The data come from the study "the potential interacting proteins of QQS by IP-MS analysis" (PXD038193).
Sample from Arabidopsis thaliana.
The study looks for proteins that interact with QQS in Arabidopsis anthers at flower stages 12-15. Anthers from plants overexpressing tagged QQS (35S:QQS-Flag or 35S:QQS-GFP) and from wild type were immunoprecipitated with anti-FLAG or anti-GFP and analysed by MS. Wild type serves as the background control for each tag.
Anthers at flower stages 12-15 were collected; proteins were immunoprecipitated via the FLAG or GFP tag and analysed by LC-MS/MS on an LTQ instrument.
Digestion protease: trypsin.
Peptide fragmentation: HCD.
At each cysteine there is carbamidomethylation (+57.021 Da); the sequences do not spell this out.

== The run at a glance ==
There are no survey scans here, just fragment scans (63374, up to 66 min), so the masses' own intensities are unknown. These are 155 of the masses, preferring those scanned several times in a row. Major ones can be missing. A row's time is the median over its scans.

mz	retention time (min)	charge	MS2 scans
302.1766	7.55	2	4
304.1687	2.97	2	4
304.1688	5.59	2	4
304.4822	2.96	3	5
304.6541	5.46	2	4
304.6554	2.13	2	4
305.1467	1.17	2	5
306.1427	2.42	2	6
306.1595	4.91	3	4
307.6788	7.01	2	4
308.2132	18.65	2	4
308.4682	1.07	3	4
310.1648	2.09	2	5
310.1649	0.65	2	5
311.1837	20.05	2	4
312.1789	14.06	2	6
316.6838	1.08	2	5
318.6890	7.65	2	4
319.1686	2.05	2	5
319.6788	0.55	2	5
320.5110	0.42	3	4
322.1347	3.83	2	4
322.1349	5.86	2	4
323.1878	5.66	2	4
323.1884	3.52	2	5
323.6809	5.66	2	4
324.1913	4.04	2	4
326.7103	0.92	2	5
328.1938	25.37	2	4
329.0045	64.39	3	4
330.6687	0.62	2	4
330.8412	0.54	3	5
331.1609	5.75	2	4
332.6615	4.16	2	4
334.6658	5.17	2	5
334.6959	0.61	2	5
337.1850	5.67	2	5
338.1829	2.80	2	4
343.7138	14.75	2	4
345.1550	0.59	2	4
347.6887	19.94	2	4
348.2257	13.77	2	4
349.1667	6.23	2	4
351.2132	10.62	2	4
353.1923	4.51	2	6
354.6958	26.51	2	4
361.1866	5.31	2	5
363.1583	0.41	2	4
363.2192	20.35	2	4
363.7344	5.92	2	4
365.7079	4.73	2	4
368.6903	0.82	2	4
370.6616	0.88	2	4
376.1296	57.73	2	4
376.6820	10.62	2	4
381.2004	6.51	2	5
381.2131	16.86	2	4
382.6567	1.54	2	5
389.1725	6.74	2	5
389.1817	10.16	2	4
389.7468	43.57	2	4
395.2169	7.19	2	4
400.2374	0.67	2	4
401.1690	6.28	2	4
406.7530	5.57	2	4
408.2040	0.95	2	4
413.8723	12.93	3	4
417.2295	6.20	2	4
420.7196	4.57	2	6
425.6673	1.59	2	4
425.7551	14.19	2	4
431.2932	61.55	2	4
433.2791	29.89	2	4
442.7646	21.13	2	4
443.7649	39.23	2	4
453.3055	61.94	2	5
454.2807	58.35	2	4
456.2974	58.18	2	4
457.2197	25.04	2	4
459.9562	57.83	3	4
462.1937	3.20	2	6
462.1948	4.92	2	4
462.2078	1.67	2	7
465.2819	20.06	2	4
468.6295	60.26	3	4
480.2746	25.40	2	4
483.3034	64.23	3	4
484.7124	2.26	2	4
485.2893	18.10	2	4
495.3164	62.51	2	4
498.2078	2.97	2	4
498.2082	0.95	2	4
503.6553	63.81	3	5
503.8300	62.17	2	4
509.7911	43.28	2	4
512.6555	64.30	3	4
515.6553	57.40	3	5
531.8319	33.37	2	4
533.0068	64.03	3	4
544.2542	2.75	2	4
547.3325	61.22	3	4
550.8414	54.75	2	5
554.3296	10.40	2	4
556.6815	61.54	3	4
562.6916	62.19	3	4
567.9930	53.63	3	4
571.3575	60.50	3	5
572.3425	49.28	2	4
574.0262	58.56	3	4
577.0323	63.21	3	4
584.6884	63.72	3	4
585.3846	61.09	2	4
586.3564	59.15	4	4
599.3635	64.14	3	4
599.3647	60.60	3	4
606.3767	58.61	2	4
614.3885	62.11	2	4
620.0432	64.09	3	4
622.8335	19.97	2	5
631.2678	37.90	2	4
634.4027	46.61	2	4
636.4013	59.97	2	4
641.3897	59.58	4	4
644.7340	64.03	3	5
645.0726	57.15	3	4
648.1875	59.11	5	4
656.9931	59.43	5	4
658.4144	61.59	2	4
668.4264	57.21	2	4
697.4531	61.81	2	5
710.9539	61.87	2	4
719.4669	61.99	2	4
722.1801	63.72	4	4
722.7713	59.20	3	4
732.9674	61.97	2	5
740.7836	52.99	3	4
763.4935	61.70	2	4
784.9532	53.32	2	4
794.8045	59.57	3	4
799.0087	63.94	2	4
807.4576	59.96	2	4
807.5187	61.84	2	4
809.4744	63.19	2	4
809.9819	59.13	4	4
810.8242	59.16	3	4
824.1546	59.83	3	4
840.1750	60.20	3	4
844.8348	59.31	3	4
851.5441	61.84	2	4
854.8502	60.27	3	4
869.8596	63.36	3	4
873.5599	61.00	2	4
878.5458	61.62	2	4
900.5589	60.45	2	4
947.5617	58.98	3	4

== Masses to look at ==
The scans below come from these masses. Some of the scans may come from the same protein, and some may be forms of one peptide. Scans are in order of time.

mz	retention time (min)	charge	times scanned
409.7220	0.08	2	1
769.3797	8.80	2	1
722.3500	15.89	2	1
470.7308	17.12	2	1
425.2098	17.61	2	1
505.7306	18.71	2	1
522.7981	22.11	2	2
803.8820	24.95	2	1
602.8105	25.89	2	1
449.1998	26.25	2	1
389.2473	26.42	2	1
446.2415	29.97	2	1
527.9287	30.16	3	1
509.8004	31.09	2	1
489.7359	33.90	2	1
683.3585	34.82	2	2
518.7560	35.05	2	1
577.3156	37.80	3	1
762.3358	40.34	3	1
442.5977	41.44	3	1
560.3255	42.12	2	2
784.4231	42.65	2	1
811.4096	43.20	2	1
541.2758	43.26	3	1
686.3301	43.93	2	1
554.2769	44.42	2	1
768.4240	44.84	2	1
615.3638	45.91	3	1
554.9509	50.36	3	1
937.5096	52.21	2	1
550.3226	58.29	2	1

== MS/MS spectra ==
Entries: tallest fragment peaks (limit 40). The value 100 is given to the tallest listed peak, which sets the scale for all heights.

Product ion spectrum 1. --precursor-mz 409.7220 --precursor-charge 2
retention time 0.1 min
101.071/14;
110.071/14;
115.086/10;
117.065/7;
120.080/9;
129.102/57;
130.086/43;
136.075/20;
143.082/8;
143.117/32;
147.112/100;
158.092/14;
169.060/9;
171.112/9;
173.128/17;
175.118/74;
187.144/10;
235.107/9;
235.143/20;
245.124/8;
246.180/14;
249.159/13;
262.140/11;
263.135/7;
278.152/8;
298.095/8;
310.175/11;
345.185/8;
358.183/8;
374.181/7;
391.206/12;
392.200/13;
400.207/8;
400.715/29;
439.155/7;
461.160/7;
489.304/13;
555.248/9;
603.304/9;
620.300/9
Hits: {"QGGSGSVVK": "90%"}
Fragment annotation: a1 at 101.071, y1-H2O at 129.102, y1-NH3 at 130.086, y1 at 147.112, a2 at 158.092, b2-NH3 at 169.060, y2 at 246.180, p-H2O^2+ at 400.715, y5 at 489.304, b7-H2O at 555.248

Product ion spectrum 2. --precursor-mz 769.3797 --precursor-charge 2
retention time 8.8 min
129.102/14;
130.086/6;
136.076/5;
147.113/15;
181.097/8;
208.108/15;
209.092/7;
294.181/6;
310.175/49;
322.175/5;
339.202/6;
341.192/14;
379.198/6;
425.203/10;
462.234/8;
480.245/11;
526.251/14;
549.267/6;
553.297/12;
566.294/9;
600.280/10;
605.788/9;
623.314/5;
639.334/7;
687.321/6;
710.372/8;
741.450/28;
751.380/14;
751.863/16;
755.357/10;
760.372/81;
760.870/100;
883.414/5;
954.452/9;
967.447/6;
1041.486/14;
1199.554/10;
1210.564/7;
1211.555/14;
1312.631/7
Hits: {"QPIGTSAQSDKDYK": "99%"}
Fragment annotation: y1-H2O at 129.102, y1-NH3 at 130.086, immonium Y at 136.076, y1 at 147.113, b2-H2O at 208.108, b2-NH3 at 209.092, y2 at 310.175, b3-NH3 at 322.175, b3 at 339.202, b4-NH3 at 379.198, y3 at 425.203, b5-NH3 at 480.245, y4 at 553.297, b6-H2O at 566.294, y11^2+ at 600.280, b12-H2O^2+ at 605.788, b13-H2O^2+ at 687.321, y6 at 755.357, p-H2O^2+ at 760.372, p-NH3^2+ at 760.870, y7 at 883.414, y8 at 954.452, b10-H2O at 967.447, y9 at 1041.486, y11 at 1199.554, b12-H2O at 1210.564, b12-NH3 at 1211.555, y12 at 1312.631

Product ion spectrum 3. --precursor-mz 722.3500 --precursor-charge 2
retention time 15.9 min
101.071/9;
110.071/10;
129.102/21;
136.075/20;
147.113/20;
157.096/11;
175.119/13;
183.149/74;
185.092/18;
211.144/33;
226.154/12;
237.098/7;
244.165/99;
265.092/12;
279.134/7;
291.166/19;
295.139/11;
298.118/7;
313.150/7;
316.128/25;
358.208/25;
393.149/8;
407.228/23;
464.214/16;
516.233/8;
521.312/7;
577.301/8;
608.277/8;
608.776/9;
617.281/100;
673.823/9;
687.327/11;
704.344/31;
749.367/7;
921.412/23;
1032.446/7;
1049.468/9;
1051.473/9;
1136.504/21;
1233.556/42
Hits: {"PLPSQGDDETIGSK": "99%"}
Fragment annotation: immonium Q at 101.071, y1-H2O at 129.102, y1 at 147.113, PS-CO internal at 157.096, a2 at 183.149, PS internal at 185.092, b2 at 211.144, y3 at 291.166, PSQ-H2O internal at 295.139, PSQ internal at 313.150, y10-H2O^2+ at 516.233, y12-H2O^2+ at 608.277, y12-H2O^2+ iso1 at 608.776, y12^2+ at 617.281, y13^2+ at 673.823, y7 at 749.367, y9 at 921.412, y10-NH3 at 1032.446, y10 at 1049.468, y11 at 1136.504, y12 at 1233.556

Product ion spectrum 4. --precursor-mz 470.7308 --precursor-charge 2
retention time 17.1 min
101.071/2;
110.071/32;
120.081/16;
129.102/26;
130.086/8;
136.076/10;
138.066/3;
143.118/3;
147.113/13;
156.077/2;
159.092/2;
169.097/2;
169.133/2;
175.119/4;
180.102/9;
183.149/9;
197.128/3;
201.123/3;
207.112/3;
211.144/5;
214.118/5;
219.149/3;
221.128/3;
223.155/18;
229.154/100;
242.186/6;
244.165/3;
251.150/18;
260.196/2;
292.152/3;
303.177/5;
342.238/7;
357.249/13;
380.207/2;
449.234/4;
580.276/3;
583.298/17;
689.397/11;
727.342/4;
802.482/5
Hits: {"VNFMGTSGK": "90%"}
Fragment annotation: immonium F at 120.081, y1-H2O at 129.102, y1-NH3 at 130.086, y1 at 147.113, b2 at 214.118, y5 at 449.234, y6 at 580.276, y7 at 727.342
Probable second peptide in the scan: HLFGQPIK/2 at m/z 470.27, with b2 at 251.150, y2 at 260.196, y3 at 357.249, b5 at 583.298, y6 at 689.397, y7 at 802.482

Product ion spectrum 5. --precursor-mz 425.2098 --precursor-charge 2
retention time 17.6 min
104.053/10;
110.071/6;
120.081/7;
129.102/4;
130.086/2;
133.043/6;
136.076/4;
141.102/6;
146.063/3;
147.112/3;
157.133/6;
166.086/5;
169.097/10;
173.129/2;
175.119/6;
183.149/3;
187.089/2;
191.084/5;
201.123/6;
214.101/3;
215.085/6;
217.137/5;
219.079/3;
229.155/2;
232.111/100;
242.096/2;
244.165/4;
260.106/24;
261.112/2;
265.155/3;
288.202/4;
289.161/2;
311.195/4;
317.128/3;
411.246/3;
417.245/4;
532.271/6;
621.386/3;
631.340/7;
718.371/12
Hits: {"MSVDEIR": "99%"}
Fragment annotation: immonium M at 104.053, y1 at 175.119, a2 at 191.084, b2 at 219.079, y2 at 288.202, y3 at 417.245, y4 at 532.271, y5 at 631.340, y6 at 718.371

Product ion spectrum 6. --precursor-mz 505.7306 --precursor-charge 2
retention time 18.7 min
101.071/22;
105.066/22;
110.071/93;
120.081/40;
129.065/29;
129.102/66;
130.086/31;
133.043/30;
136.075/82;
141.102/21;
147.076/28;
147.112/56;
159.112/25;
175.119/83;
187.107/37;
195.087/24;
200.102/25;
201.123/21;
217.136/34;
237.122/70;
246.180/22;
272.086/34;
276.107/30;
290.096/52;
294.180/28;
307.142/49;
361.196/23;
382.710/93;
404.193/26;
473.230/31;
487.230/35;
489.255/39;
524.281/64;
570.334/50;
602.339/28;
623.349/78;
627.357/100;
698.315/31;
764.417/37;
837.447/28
Hits: {"M[Oxidation]NM[Oxidation]IQWR": "90%"}
Fragment annotation: immonium Q at 101.071, y1 at 175.119, y2 at 361.196, y3 at 489.255, y4 at 602.339

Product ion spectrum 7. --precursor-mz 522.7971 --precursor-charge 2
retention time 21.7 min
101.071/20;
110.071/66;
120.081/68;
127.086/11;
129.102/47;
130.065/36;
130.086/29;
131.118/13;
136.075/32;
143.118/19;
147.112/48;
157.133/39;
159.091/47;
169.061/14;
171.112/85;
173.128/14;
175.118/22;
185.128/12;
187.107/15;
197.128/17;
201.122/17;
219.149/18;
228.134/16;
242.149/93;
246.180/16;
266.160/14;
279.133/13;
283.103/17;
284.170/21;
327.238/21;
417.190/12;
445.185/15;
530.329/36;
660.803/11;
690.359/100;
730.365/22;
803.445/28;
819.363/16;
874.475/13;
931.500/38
Hits: {"LGAICGAGVVK": "99%"}
Fragment annotation: y1-H2O at 129.102, y1-NH3 at 130.086, a2 at 143.118, y1 at 147.112, AI-CO internal at 157.133, b2 at 171.112, AI internal at 185.128, AGV internal at 228.134, b3 at 242.149, y2 at 246.180, y3-H2O at 327.238, y6 at 530.329, y7 at 690.359, y8 at 803.445, y9 at 874.475, y10 at 931.500

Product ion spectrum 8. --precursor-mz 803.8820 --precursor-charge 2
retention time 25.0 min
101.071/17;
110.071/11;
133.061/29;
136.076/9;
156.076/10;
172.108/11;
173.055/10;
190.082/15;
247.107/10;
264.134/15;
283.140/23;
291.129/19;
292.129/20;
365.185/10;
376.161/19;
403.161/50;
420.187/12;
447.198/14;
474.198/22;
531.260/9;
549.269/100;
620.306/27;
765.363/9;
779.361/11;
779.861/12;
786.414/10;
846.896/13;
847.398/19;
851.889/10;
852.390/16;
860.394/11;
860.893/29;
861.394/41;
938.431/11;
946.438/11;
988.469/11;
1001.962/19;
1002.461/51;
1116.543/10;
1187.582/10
Hits: {"QYQALGGGANTVAHGY": "90%"}
Fragment annotation: a1 at 101.071, immonium H at 110.071, immonium Y at 136.076, a2 at 264.134, b2 at 292.129, y3 at 376.161, b3-NH3 at 403.161, b3 at 420.187, y4 at 447.198, b4-NH3 at 474.198, y10 at 946.438, y12 at 1116.543, y13 at 1187.582

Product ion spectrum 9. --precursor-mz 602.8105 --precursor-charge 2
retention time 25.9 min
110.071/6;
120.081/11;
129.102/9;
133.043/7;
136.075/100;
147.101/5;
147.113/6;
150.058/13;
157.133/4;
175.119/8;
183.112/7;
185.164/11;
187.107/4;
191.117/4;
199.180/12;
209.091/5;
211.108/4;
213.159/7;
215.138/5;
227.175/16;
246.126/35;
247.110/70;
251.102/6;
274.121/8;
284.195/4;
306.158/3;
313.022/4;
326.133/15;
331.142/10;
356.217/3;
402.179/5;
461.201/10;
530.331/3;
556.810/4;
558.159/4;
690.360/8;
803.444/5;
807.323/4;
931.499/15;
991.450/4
Against scan 7, the neutral mass is about 160.03 Da heavier. The peaks in common include that scan's y1, y6, y7, y8 and y10. Shifted by that mass: that scan's b2 to 331.142 (b3 here), b3 to 402.179 (b4 here).
Hits: {"CLGAICGAGVVK": "99%"}
Fragment annotation: y1-H2O at 129.102, a1 at 133.043, y1 at 147.113, a2 at 246.126, b2 at 274.121, b3 at 331.142, b4 at 402.179, y6 at 530.331, y7 at 690.360, y8 at 803.444, y10 at 931.499

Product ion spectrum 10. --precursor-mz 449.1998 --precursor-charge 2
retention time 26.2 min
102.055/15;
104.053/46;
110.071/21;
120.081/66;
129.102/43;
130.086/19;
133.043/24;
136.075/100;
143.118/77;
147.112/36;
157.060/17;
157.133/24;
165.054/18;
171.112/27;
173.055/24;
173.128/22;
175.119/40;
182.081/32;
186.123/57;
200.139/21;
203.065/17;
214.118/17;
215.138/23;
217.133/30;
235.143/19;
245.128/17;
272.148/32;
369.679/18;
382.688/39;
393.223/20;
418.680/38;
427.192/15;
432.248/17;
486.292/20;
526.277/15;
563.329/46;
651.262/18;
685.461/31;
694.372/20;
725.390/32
Hits: unassigned

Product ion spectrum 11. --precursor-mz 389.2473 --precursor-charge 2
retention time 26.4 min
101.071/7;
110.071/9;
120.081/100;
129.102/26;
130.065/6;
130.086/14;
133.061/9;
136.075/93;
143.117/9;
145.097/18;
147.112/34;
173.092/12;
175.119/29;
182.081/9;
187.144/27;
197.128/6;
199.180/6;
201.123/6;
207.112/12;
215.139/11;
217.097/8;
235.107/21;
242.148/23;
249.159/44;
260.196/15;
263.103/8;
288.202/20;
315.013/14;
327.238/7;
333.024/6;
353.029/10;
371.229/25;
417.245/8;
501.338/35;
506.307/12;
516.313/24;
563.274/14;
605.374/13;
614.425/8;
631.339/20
Hits: {"YIAGLIK": "95%"}
Fragment annotation: y1-H2O at 129.102, y1-NH3 at 130.086, immonium Y at 136.075, y1 at 147.112, IAG internal at 242.148, a2 at 249.159, y2 at 260.196, y5 at 501.338, y6 at 614.425

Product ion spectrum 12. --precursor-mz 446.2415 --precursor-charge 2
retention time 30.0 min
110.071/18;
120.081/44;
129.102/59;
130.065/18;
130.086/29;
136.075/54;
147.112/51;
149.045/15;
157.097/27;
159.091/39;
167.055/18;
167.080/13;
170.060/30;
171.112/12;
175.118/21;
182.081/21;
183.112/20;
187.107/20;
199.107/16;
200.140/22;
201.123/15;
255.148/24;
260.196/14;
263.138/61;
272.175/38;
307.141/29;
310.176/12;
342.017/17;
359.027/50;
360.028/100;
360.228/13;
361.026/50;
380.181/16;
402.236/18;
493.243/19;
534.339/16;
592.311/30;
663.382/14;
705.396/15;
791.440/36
Hits: {"WLVSVCK": "99%"}
Fragment annotation: y1-H2O at 129.102, y1-NH3 at 130.086, y1 at 147.112, immonium W at 159.091, a2 at 272.175, y2 at 307.141, y4 at 493.243, y5 at 592.311, y6 at 705.396

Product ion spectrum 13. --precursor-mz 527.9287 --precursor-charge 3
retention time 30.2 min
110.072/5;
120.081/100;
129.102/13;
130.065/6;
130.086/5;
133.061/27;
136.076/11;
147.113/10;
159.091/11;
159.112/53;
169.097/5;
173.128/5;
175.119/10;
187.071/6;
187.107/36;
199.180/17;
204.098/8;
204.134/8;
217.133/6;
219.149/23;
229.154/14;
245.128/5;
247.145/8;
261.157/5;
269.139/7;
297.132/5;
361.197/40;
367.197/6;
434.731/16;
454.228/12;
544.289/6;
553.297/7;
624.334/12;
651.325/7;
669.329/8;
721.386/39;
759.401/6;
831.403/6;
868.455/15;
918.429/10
Hits: {"VFFNGVSPTHYEGK": "90%"}
Fragment annotation: immonium H at 110.072, immonium F at 120.081, y1-H2O at 129.102, y1-NH3 at 130.086, immonium Y at 136.076, y1 at 147.113, y2-NH3 at 187.107, y2 at 204.134, a2 at 219.149, b2 at 247.145, y7 at 831.403, y8 at 918.429
Probable second peptide in the scan: SVFPAVSYGK/2 at m/z 527.78, with y3 at 367.197, y4 at 454.228, y5 at 553.297, y6 at 624.334, y7 at 721.386, y8 at 868.455

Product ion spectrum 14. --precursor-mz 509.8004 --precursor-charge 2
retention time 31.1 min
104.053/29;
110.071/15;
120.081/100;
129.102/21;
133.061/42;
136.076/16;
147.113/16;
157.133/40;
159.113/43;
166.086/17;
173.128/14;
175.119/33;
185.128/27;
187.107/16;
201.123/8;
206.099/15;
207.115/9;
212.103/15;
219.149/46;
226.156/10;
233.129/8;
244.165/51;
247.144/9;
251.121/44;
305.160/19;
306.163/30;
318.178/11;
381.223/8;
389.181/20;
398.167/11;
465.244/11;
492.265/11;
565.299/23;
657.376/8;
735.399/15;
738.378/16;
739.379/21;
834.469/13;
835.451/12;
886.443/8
Hits: {"ALVGLPASYK": "80%", "something else": "20%"}
Fragment annotation: y1-H2O at 129.102, immonium Y at 136.076, y1 at 147.113, a2 at 157.133, b2 at 185.128, y5 at 565.299, y7 at 735.399, y8 at 834.469

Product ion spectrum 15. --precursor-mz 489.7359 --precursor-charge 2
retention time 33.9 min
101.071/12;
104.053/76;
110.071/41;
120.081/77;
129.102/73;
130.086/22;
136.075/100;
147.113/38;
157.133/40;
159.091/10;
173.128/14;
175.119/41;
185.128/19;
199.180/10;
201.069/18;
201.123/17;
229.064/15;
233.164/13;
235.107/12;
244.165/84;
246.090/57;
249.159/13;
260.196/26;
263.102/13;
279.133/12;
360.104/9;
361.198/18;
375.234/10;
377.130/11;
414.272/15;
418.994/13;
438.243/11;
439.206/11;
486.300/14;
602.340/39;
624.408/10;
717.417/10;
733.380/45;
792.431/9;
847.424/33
Relative to scan 6, the neutral mass is about 31.99 Da lighter. Shared peaks include that scan's y1, y2 and y4.
Hits: {"MNMIQWR": "95%"}
Fragment annotation: immonium Q at 101.071, immonium M at 104.053, immonium W at 159.091, y1 at 175.119, b2-NH3 at 229.064, b2 at 246.090, b3-NH3 at 360.104, y2 at 361.198, b3 at 377.130, y4 at 602.340, y5 at 733.380, y6 at 847.424

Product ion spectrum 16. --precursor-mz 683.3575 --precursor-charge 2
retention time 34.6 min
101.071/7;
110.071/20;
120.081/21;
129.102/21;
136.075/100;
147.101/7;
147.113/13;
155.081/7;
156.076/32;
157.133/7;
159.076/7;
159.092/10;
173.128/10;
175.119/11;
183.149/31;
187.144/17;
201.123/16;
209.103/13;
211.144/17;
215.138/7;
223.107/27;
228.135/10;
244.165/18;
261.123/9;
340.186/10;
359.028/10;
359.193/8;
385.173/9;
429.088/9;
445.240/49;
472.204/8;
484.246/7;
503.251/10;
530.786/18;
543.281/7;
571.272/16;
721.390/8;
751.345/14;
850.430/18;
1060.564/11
Hits: {"AAYPIEYIPNSK": "90%"}
Fragment annotation: y1-H2O at 129.102, immonium Y at 136.075, y1 at 147.113, PIE internal at 340.186, y4 at 445.240, YPIE internal at 503.251, y9^2+ at 530.786, y6 at 721.390, y7 at 850.430, y9 at 1060.564

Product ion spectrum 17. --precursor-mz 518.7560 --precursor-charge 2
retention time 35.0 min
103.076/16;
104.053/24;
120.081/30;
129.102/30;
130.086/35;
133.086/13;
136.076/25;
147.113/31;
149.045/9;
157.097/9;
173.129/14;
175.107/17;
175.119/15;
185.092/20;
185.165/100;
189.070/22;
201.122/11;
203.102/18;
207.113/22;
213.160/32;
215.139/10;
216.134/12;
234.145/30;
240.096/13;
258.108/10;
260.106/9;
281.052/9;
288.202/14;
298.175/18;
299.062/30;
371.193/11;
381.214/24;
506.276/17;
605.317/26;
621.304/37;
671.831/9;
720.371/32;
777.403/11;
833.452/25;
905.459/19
Hits: {"MGATAPFWR": "99%"}
Fragment annotation: immonium M at 104.053, immonium F at 120.081, y1 at 175.119, b2 at 189.070, b3 at 260.106, y4 at 605.317, y6 at 777.403, y8 at 905.459
Probable second peptide in the scan: TTLVDSMLR/2 at m/z 518.28, with b2 at 203.102, y2 at 288.202, y4 at 506.276, y5 at 621.304, y6 at 720.371, y7 at 833.452

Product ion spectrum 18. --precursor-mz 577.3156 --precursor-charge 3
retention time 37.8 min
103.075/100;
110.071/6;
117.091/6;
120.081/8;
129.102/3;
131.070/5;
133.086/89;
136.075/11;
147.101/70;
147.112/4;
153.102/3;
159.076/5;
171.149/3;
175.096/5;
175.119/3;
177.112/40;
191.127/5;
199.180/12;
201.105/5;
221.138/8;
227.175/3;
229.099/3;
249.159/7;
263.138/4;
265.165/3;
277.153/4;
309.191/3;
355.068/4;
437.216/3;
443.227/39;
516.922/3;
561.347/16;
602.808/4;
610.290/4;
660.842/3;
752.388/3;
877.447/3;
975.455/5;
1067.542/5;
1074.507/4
Hits: {"IIDAIHSGSLLNASYR": "90%"}
Fragment annotation: immonium H at 110.071, immonium Y at 136.075, y1 at 175.119, a2 at 199.180, b2 at 227.175, y11^2+ at 602.808, y5 at 610.290, y14^2+ at 752.388, y10 at 1067.542

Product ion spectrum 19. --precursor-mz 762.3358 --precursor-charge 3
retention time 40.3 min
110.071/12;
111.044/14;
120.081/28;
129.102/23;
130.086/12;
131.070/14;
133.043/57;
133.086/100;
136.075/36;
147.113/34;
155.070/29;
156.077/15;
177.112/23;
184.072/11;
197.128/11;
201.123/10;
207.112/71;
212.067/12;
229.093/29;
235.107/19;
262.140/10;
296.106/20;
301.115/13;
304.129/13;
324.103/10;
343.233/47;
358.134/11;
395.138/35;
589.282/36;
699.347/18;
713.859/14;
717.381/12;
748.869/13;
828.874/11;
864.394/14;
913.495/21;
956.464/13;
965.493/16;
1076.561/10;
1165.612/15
Hits: {"SFCYACFTGDYPVKPTEDK": "99%"}
Fragment annotation: immonium F at 120.081, y1-H2O at 129.102, y1-NH3 at 130.086, immonium C(cam) at 133.043, immonium Y at 136.075, y1 at 147.113, a2 at 207.112, b2 at 235.107, y2 at 262.140, b3 at 395.138, y5 at 589.282, y6 at 717.381, y13^2+ at 748.869, y14^2+ at 828.874, y15^2+ at 864.394, y8 at 913.495, y9 at 1076.561

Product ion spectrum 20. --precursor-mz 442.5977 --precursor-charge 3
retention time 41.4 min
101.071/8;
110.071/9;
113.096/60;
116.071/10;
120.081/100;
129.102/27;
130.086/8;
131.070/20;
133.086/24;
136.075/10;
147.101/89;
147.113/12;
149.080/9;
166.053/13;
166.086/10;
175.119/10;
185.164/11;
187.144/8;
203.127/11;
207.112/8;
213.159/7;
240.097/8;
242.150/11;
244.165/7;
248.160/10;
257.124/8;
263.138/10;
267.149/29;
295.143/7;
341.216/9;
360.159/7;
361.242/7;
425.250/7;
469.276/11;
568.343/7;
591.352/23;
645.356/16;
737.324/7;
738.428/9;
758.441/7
Hits: {"VLQQVIEQLQK": "90%"}
Fragment annotation: immonium Q at 101.071, y1-H2O at 129.102, y1-NH3 at 130.086, y1 at 147.113, a2 at 185.164, b2 at 213.159, b3 at 341.216, b4 at 469.276, b5 at 568.343, y5 at 645.356, y6 at 758.441

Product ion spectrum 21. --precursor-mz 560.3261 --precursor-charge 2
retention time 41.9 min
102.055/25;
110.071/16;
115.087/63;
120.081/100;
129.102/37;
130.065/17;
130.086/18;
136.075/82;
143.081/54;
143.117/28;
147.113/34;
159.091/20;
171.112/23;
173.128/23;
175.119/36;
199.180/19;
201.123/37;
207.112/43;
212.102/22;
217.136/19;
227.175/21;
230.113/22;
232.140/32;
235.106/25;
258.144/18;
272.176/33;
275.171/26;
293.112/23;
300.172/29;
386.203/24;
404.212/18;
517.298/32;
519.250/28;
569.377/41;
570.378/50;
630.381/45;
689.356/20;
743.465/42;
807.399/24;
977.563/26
Hits: {"AASFLLLEQK": "99%"}
Fragment annotation: immonium E at 102.055, a2 at 115.087, immonium F at 120.081, y1-H2O at 129.102, y1-NH3 at 130.086, b2 at 143.081, y1 at 147.113, LL-CO internal at 199.180, SF-CO internal at 207.112, b3-H2O at 212.102, LL internal at 227.175, b3 at 230.113, SF internal at 235.106, y2-NH3 at 258.144, y2 at 275.171, y3-H2O at 386.203, y3 at 404.212, y4 at 517.298, y5 at 630.381, y6 at 743.465, y8 at 977.563

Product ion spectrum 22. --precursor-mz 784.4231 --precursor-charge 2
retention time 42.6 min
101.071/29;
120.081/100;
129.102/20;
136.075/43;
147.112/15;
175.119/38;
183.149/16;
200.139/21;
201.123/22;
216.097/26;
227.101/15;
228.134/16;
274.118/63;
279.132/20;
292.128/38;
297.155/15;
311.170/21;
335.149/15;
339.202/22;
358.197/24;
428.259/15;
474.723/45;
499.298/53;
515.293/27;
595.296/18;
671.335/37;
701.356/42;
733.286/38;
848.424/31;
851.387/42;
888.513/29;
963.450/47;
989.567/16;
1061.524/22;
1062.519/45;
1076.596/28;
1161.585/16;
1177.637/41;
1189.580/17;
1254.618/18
Hits: {"GSFVTSTGALATLSGAK": "90%"}
Fragment annotation: immonium F at 120.081, y1-H2O at 129.102, y1 at 147.112, y2-H2O at 200.139, y2-NH3 at 201.123, SGA internal at 216.097, b3-H2O at 274.118, b3 at 292.128, y10 at 888.513, y11 at 989.567, y12 at 1076.596, y13 at 1177.637

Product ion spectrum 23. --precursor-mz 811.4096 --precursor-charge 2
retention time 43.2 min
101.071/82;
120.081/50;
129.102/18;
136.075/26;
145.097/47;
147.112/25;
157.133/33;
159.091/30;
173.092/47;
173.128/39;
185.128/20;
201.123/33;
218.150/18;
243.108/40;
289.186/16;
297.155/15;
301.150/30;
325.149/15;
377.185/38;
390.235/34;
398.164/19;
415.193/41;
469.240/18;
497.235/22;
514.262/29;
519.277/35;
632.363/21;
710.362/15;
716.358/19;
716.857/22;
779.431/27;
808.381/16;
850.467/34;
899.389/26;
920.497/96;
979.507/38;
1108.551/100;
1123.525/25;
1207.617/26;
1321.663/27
Hits: {"TAQNVEEAFIETAAK": "99%"}
Fragment annotation: immonium Q at 101.071, immonium F at 120.081, y1-H2O at 129.102, a2 at 145.097, y1 at 147.112, b2 at 173.092, y2-NH3 at 201.123, y2 at 218.150, QN internal at 243.108, y3 at 289.186, b3 at 301.150, y4 at 390.235, b4-NH3 at 398.164, b4 at 415.193, b5-NH3 at 497.235, b5 at 514.262, y5 at 519.277, y6 at 632.363, y13-H2O^2+ at 716.358, y13-NH3^2+ at 716.857, y7 at 779.431, y8 at 850.467, y9 at 979.507, y10 at 1108.551, y11 at 1207.617, y12 at 1321.663

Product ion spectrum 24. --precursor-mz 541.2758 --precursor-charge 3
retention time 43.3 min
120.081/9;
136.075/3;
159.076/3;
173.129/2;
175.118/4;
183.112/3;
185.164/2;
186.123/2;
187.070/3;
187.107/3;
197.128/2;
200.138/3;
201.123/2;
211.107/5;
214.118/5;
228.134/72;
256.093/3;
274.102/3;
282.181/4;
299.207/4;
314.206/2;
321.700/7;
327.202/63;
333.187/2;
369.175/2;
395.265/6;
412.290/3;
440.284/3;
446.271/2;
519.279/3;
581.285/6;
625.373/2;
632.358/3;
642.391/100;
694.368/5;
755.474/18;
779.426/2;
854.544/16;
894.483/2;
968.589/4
The same neutral mass as scan 23, in a different charge state and at about the same time. The peaks in common include that scan's y5, y6 and y7.
Hits: {"TAQNVEEAFIETAAK": "60%", "something else": "40%"}
Fragment annotation: immonium F at 120.081, y4-NH3^2+ at 187.107, y2-H2O at 200.138, y2-NH3 at 201.123, y5 at 519.279, y6 at 632.358, y7 at 779.426

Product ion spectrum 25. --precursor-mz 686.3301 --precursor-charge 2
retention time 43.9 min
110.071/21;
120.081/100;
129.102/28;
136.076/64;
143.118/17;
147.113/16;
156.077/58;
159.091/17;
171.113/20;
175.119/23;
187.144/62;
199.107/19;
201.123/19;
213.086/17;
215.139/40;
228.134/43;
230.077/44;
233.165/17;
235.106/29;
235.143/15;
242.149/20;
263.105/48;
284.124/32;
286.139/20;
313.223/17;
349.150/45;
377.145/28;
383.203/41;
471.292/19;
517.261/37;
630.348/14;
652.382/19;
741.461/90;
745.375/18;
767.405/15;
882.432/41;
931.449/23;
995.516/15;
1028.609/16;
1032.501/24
Hits: {"GGDFIDDGLVGGIH": "99%"}
Fragment annotation: immonium H at 110.071, immonium F at 120.081, y1 at 156.077, GGI internal at 228.134, b3 at 230.077, DGL internal at 286.139, a4 at 349.150, b4 at 377.145, y4 at 383.203, y7 at 652.382, y8 at 767.405, y9 at 882.432, y10 at 995.516

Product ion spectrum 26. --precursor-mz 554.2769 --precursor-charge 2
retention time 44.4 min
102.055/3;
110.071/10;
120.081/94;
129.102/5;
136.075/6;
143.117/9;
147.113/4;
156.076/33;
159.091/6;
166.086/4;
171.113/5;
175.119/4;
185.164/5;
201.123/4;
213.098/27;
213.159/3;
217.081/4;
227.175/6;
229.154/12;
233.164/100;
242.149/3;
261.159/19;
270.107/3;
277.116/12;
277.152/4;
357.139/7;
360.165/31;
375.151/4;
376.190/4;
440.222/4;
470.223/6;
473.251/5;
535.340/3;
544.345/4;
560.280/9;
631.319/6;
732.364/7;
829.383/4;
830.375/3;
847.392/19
Hits: {"FLRGDEENK": "90%"}
Fragment annotation: immonium E at 102.055, immonium F at 120.081, y1-H2O at 129.102, y1 at 147.113, a2 at 233.164, b2 at 261.159, b7-H2O at 829.383, b7-NH3 at 830.375, b7 at 847.392

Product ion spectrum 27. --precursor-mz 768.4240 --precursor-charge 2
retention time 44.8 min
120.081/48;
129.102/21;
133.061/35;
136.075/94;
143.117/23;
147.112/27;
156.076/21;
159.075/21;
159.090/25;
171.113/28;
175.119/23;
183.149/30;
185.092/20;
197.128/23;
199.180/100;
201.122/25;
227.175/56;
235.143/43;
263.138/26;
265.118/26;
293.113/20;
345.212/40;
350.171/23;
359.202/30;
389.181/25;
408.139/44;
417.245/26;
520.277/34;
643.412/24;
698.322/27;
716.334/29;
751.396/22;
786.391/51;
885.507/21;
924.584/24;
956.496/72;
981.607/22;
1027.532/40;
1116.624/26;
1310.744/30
Hits: {"ALGGPIAGLGPCLPSR": "90%"}
Fragment annotation: y1 at 175.119, y3 at 359.202, y7 at 786.391, y9 at 956.496, y10 at 1027.532

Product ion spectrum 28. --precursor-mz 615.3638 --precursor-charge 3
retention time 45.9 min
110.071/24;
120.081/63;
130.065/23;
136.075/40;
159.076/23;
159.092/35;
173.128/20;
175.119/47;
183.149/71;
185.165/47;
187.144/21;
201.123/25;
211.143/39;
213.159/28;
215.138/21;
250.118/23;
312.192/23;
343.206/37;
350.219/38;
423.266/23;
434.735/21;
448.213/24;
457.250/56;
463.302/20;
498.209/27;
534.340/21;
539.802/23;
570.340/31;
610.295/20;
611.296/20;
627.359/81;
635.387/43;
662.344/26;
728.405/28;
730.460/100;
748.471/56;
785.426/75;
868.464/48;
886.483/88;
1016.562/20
Hits: {"LVHLATIPITGTGINPAR": "75%", "IVHLATIPITGTGINPAR": "25%"}
Mass alone cannot separate the I and L versions.
Fragment annotation (top candidate): immonium H at 110.071, TG internal at 159.076, y1 at 175.119, IP-CO internal at 183.149, a2 at 185.165, TI-CO internal at 187.144, IP internal at 211.143, b2 at 213.159, TI internal at 215.138, TIP internal at 312.192, y3 at 343.206, b3 at 350.219, b8^2+ at 423.266, y9-H2O^2+ at 434.735, y4 at 457.250, b4 at 463.302, b5 at 534.340, y11-H2O^2+ at 539.802, y5 at 570.340, y6 at 627.359, b6 at 635.387, y7 at 728.405, b7-H2O at 730.460, b7 at 748.471, y8 at 785.426, y9-H2O at 868.464

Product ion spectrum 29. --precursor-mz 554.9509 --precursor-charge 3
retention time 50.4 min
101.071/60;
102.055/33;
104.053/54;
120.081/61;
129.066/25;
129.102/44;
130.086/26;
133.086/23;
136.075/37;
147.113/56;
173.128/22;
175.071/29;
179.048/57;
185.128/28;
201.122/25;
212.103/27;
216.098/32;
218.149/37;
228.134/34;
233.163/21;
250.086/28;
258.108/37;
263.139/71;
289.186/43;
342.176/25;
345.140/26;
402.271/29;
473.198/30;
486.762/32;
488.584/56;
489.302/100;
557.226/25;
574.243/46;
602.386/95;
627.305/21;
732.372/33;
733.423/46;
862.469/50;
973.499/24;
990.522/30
Hits: {"TNEQTVQEMLSLAAK": "99%"}
Fragment annotation: immonium Q at 101.071, immonium E at 102.055, immonium M at 104.053, y1-H2O at 129.102, y1-NH3 at 130.086, y1 at 147.113, LA internal at 185.128, y2-NH3 at 201.122, b2 at 216.098, y2 at 218.149, VQ internal at 228.134, EQ internal at 258.108, y3 at 289.186, b3 at 345.140, y4 at 402.271, b4 at 473.198, y9-H2O^2+ at 486.762, y5 at 489.302, b5 at 574.243, y6 at 602.386, y7 at 733.423, y8 at 862.469, y9-NH3 at 973.499, y9 at 990.522

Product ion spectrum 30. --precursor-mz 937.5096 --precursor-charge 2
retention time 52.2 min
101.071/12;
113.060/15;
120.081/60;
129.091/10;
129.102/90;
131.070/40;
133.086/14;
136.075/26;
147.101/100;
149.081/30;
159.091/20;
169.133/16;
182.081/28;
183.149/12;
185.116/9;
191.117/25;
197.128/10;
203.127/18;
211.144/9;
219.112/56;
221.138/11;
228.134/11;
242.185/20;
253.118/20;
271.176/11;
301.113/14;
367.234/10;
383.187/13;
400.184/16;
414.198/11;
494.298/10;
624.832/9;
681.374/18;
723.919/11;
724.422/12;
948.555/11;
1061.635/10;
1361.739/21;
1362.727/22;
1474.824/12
Hits: {"LKPIGDAGPVIDAGGIFAY": "85%", "something else": "15%"}
Fragment annotation: immonium F at 120.081, immonium Y at 136.075, y1 at 182.081, GGI internal at 228.134, b2 at 242.185, y2 at 253.118, GDAG internal at 301.113, GPVI internal at 367.234, y3 at 400.184, b15^2+ at 681.374, b10 at 948.555, b11 at 1061.635, b15 at 1361.739, b16 at 1474.824

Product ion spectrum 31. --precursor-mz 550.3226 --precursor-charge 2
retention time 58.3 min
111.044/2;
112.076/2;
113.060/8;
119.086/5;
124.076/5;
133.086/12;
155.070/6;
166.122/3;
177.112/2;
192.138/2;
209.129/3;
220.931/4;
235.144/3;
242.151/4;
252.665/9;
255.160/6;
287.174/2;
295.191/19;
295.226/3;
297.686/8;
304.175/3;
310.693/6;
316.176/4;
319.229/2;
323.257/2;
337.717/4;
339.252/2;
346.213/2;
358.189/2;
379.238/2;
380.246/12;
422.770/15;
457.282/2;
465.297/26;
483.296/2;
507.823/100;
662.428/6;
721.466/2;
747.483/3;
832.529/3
Hits: none found

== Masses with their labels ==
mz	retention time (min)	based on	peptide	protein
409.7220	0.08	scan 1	QGGSGSVVK	MLP168
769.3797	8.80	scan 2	QPIGTSAQSDKDYK	PIP1-1 (or a close relative)
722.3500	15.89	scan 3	PLPSQGDDETIGSK	WDR26
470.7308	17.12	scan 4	VNFMGTSGK	At4g29120
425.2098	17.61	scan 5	MSVDEIR	ASE2
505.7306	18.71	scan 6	M[Oxidation]NM[Oxidation]IQWR	MLP168
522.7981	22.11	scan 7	LGAICGAGVVK	PIP1-1 (or a close relative)
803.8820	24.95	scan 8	QYQALGGGANTVAHGY	PIP1-1
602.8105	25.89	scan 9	CLGAICGAGVVK	PIP1-1 (or a close relative)
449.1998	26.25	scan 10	not assigned	-
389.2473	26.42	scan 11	YIAGLIK	At1g71810
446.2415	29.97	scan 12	WLVSVCK	WDR26
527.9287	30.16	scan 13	VFFNGVSPTHYEGK	TBL39
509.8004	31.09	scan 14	ALVGLPASYK (uncertain)	SSU1, if the peptide is right
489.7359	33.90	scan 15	MNMIQWR	MLP168
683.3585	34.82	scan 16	AAYPIEYIPNSK	PCK2
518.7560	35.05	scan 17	MGATAPFWR	AHASS1
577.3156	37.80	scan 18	IIDAIHSGSLLNASYR	PCK2
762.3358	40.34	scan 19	SFCYACFTGDYPVKPTEDK	ASE2
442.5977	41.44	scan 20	VLQQVIEQLQK	AHASS1
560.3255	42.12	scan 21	AASFLLLEQK	WDR26
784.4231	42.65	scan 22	GSFVTSTGALATLSGAK	PCK2
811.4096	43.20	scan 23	TAQNVEEAFIETAAK	RABB1B
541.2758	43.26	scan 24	TAQNVEEAFIETAAK (uncertain)	RABB1B, if the peptide is right
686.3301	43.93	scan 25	GGDFIDDGLVGGIH	ASE2
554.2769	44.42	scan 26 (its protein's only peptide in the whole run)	FLRGDEENK	Beta-glucosidase (A0A5S9Y9M6) (rests on one peptide)
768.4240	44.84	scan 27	ALGGPIAGLGPCLPSR	CLMP1
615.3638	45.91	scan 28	LVHLATIPITGTGINPAR (I or L uncertain)	PIP1-1 (or a close relative)
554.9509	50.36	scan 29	TNEQTVQEMLSLAAK	RPN11
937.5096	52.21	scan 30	LKPIGDAGPVIDAGGIFAY	SSU1 (or a close relative)
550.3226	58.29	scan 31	not assigned	-

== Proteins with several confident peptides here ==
- Scans 1, 6 and 15: 2 peptides of MLP-like protein 168 (MLP168, Q9C7I3). These scans cover residues 77-83 and 106-114 of its 151 residues.
- Scans 2, 7, 8, 9 and 28: 5 peptides of Aquaporin PIP1-1 (PIP1-1, P61837). These scans cover residues 19-32, 140-151, 157-172 and 221-238 of its 286 residues. 4 of the peptides could also come from a close relative.
- Scans 3, 12 and 21: 3 peptides of WD repeat-containing protein 26 homolog (WDR26, Q9FNN2). These scans cover residues 47-60, 133-142 and 417-423 of its 589 residues.
- Scans 5, 19 and 25: 3 peptides of Amidophosphoribosyltransferase 2, chloroplastic (ASE2, Q9STG9). These scans cover residues 486-492, 518-536 and 540-553 of its 561 residues.
- Scans 16, 18 and 22: 3 peptides of Phosphoenolpyruvate carboxykinase (ATP) 2 (PCK2, B5X574). These scans cover residues 169-185, 455-466 and 582-597 of its 670 residues.
- Scans 17 and 20: 2 peptides of Acetolactate synthase small subunit 1, chloroplastic (AHASS1, Q93YZ7). These scans cover residues 138-148 and 241-249 of its 491 residues.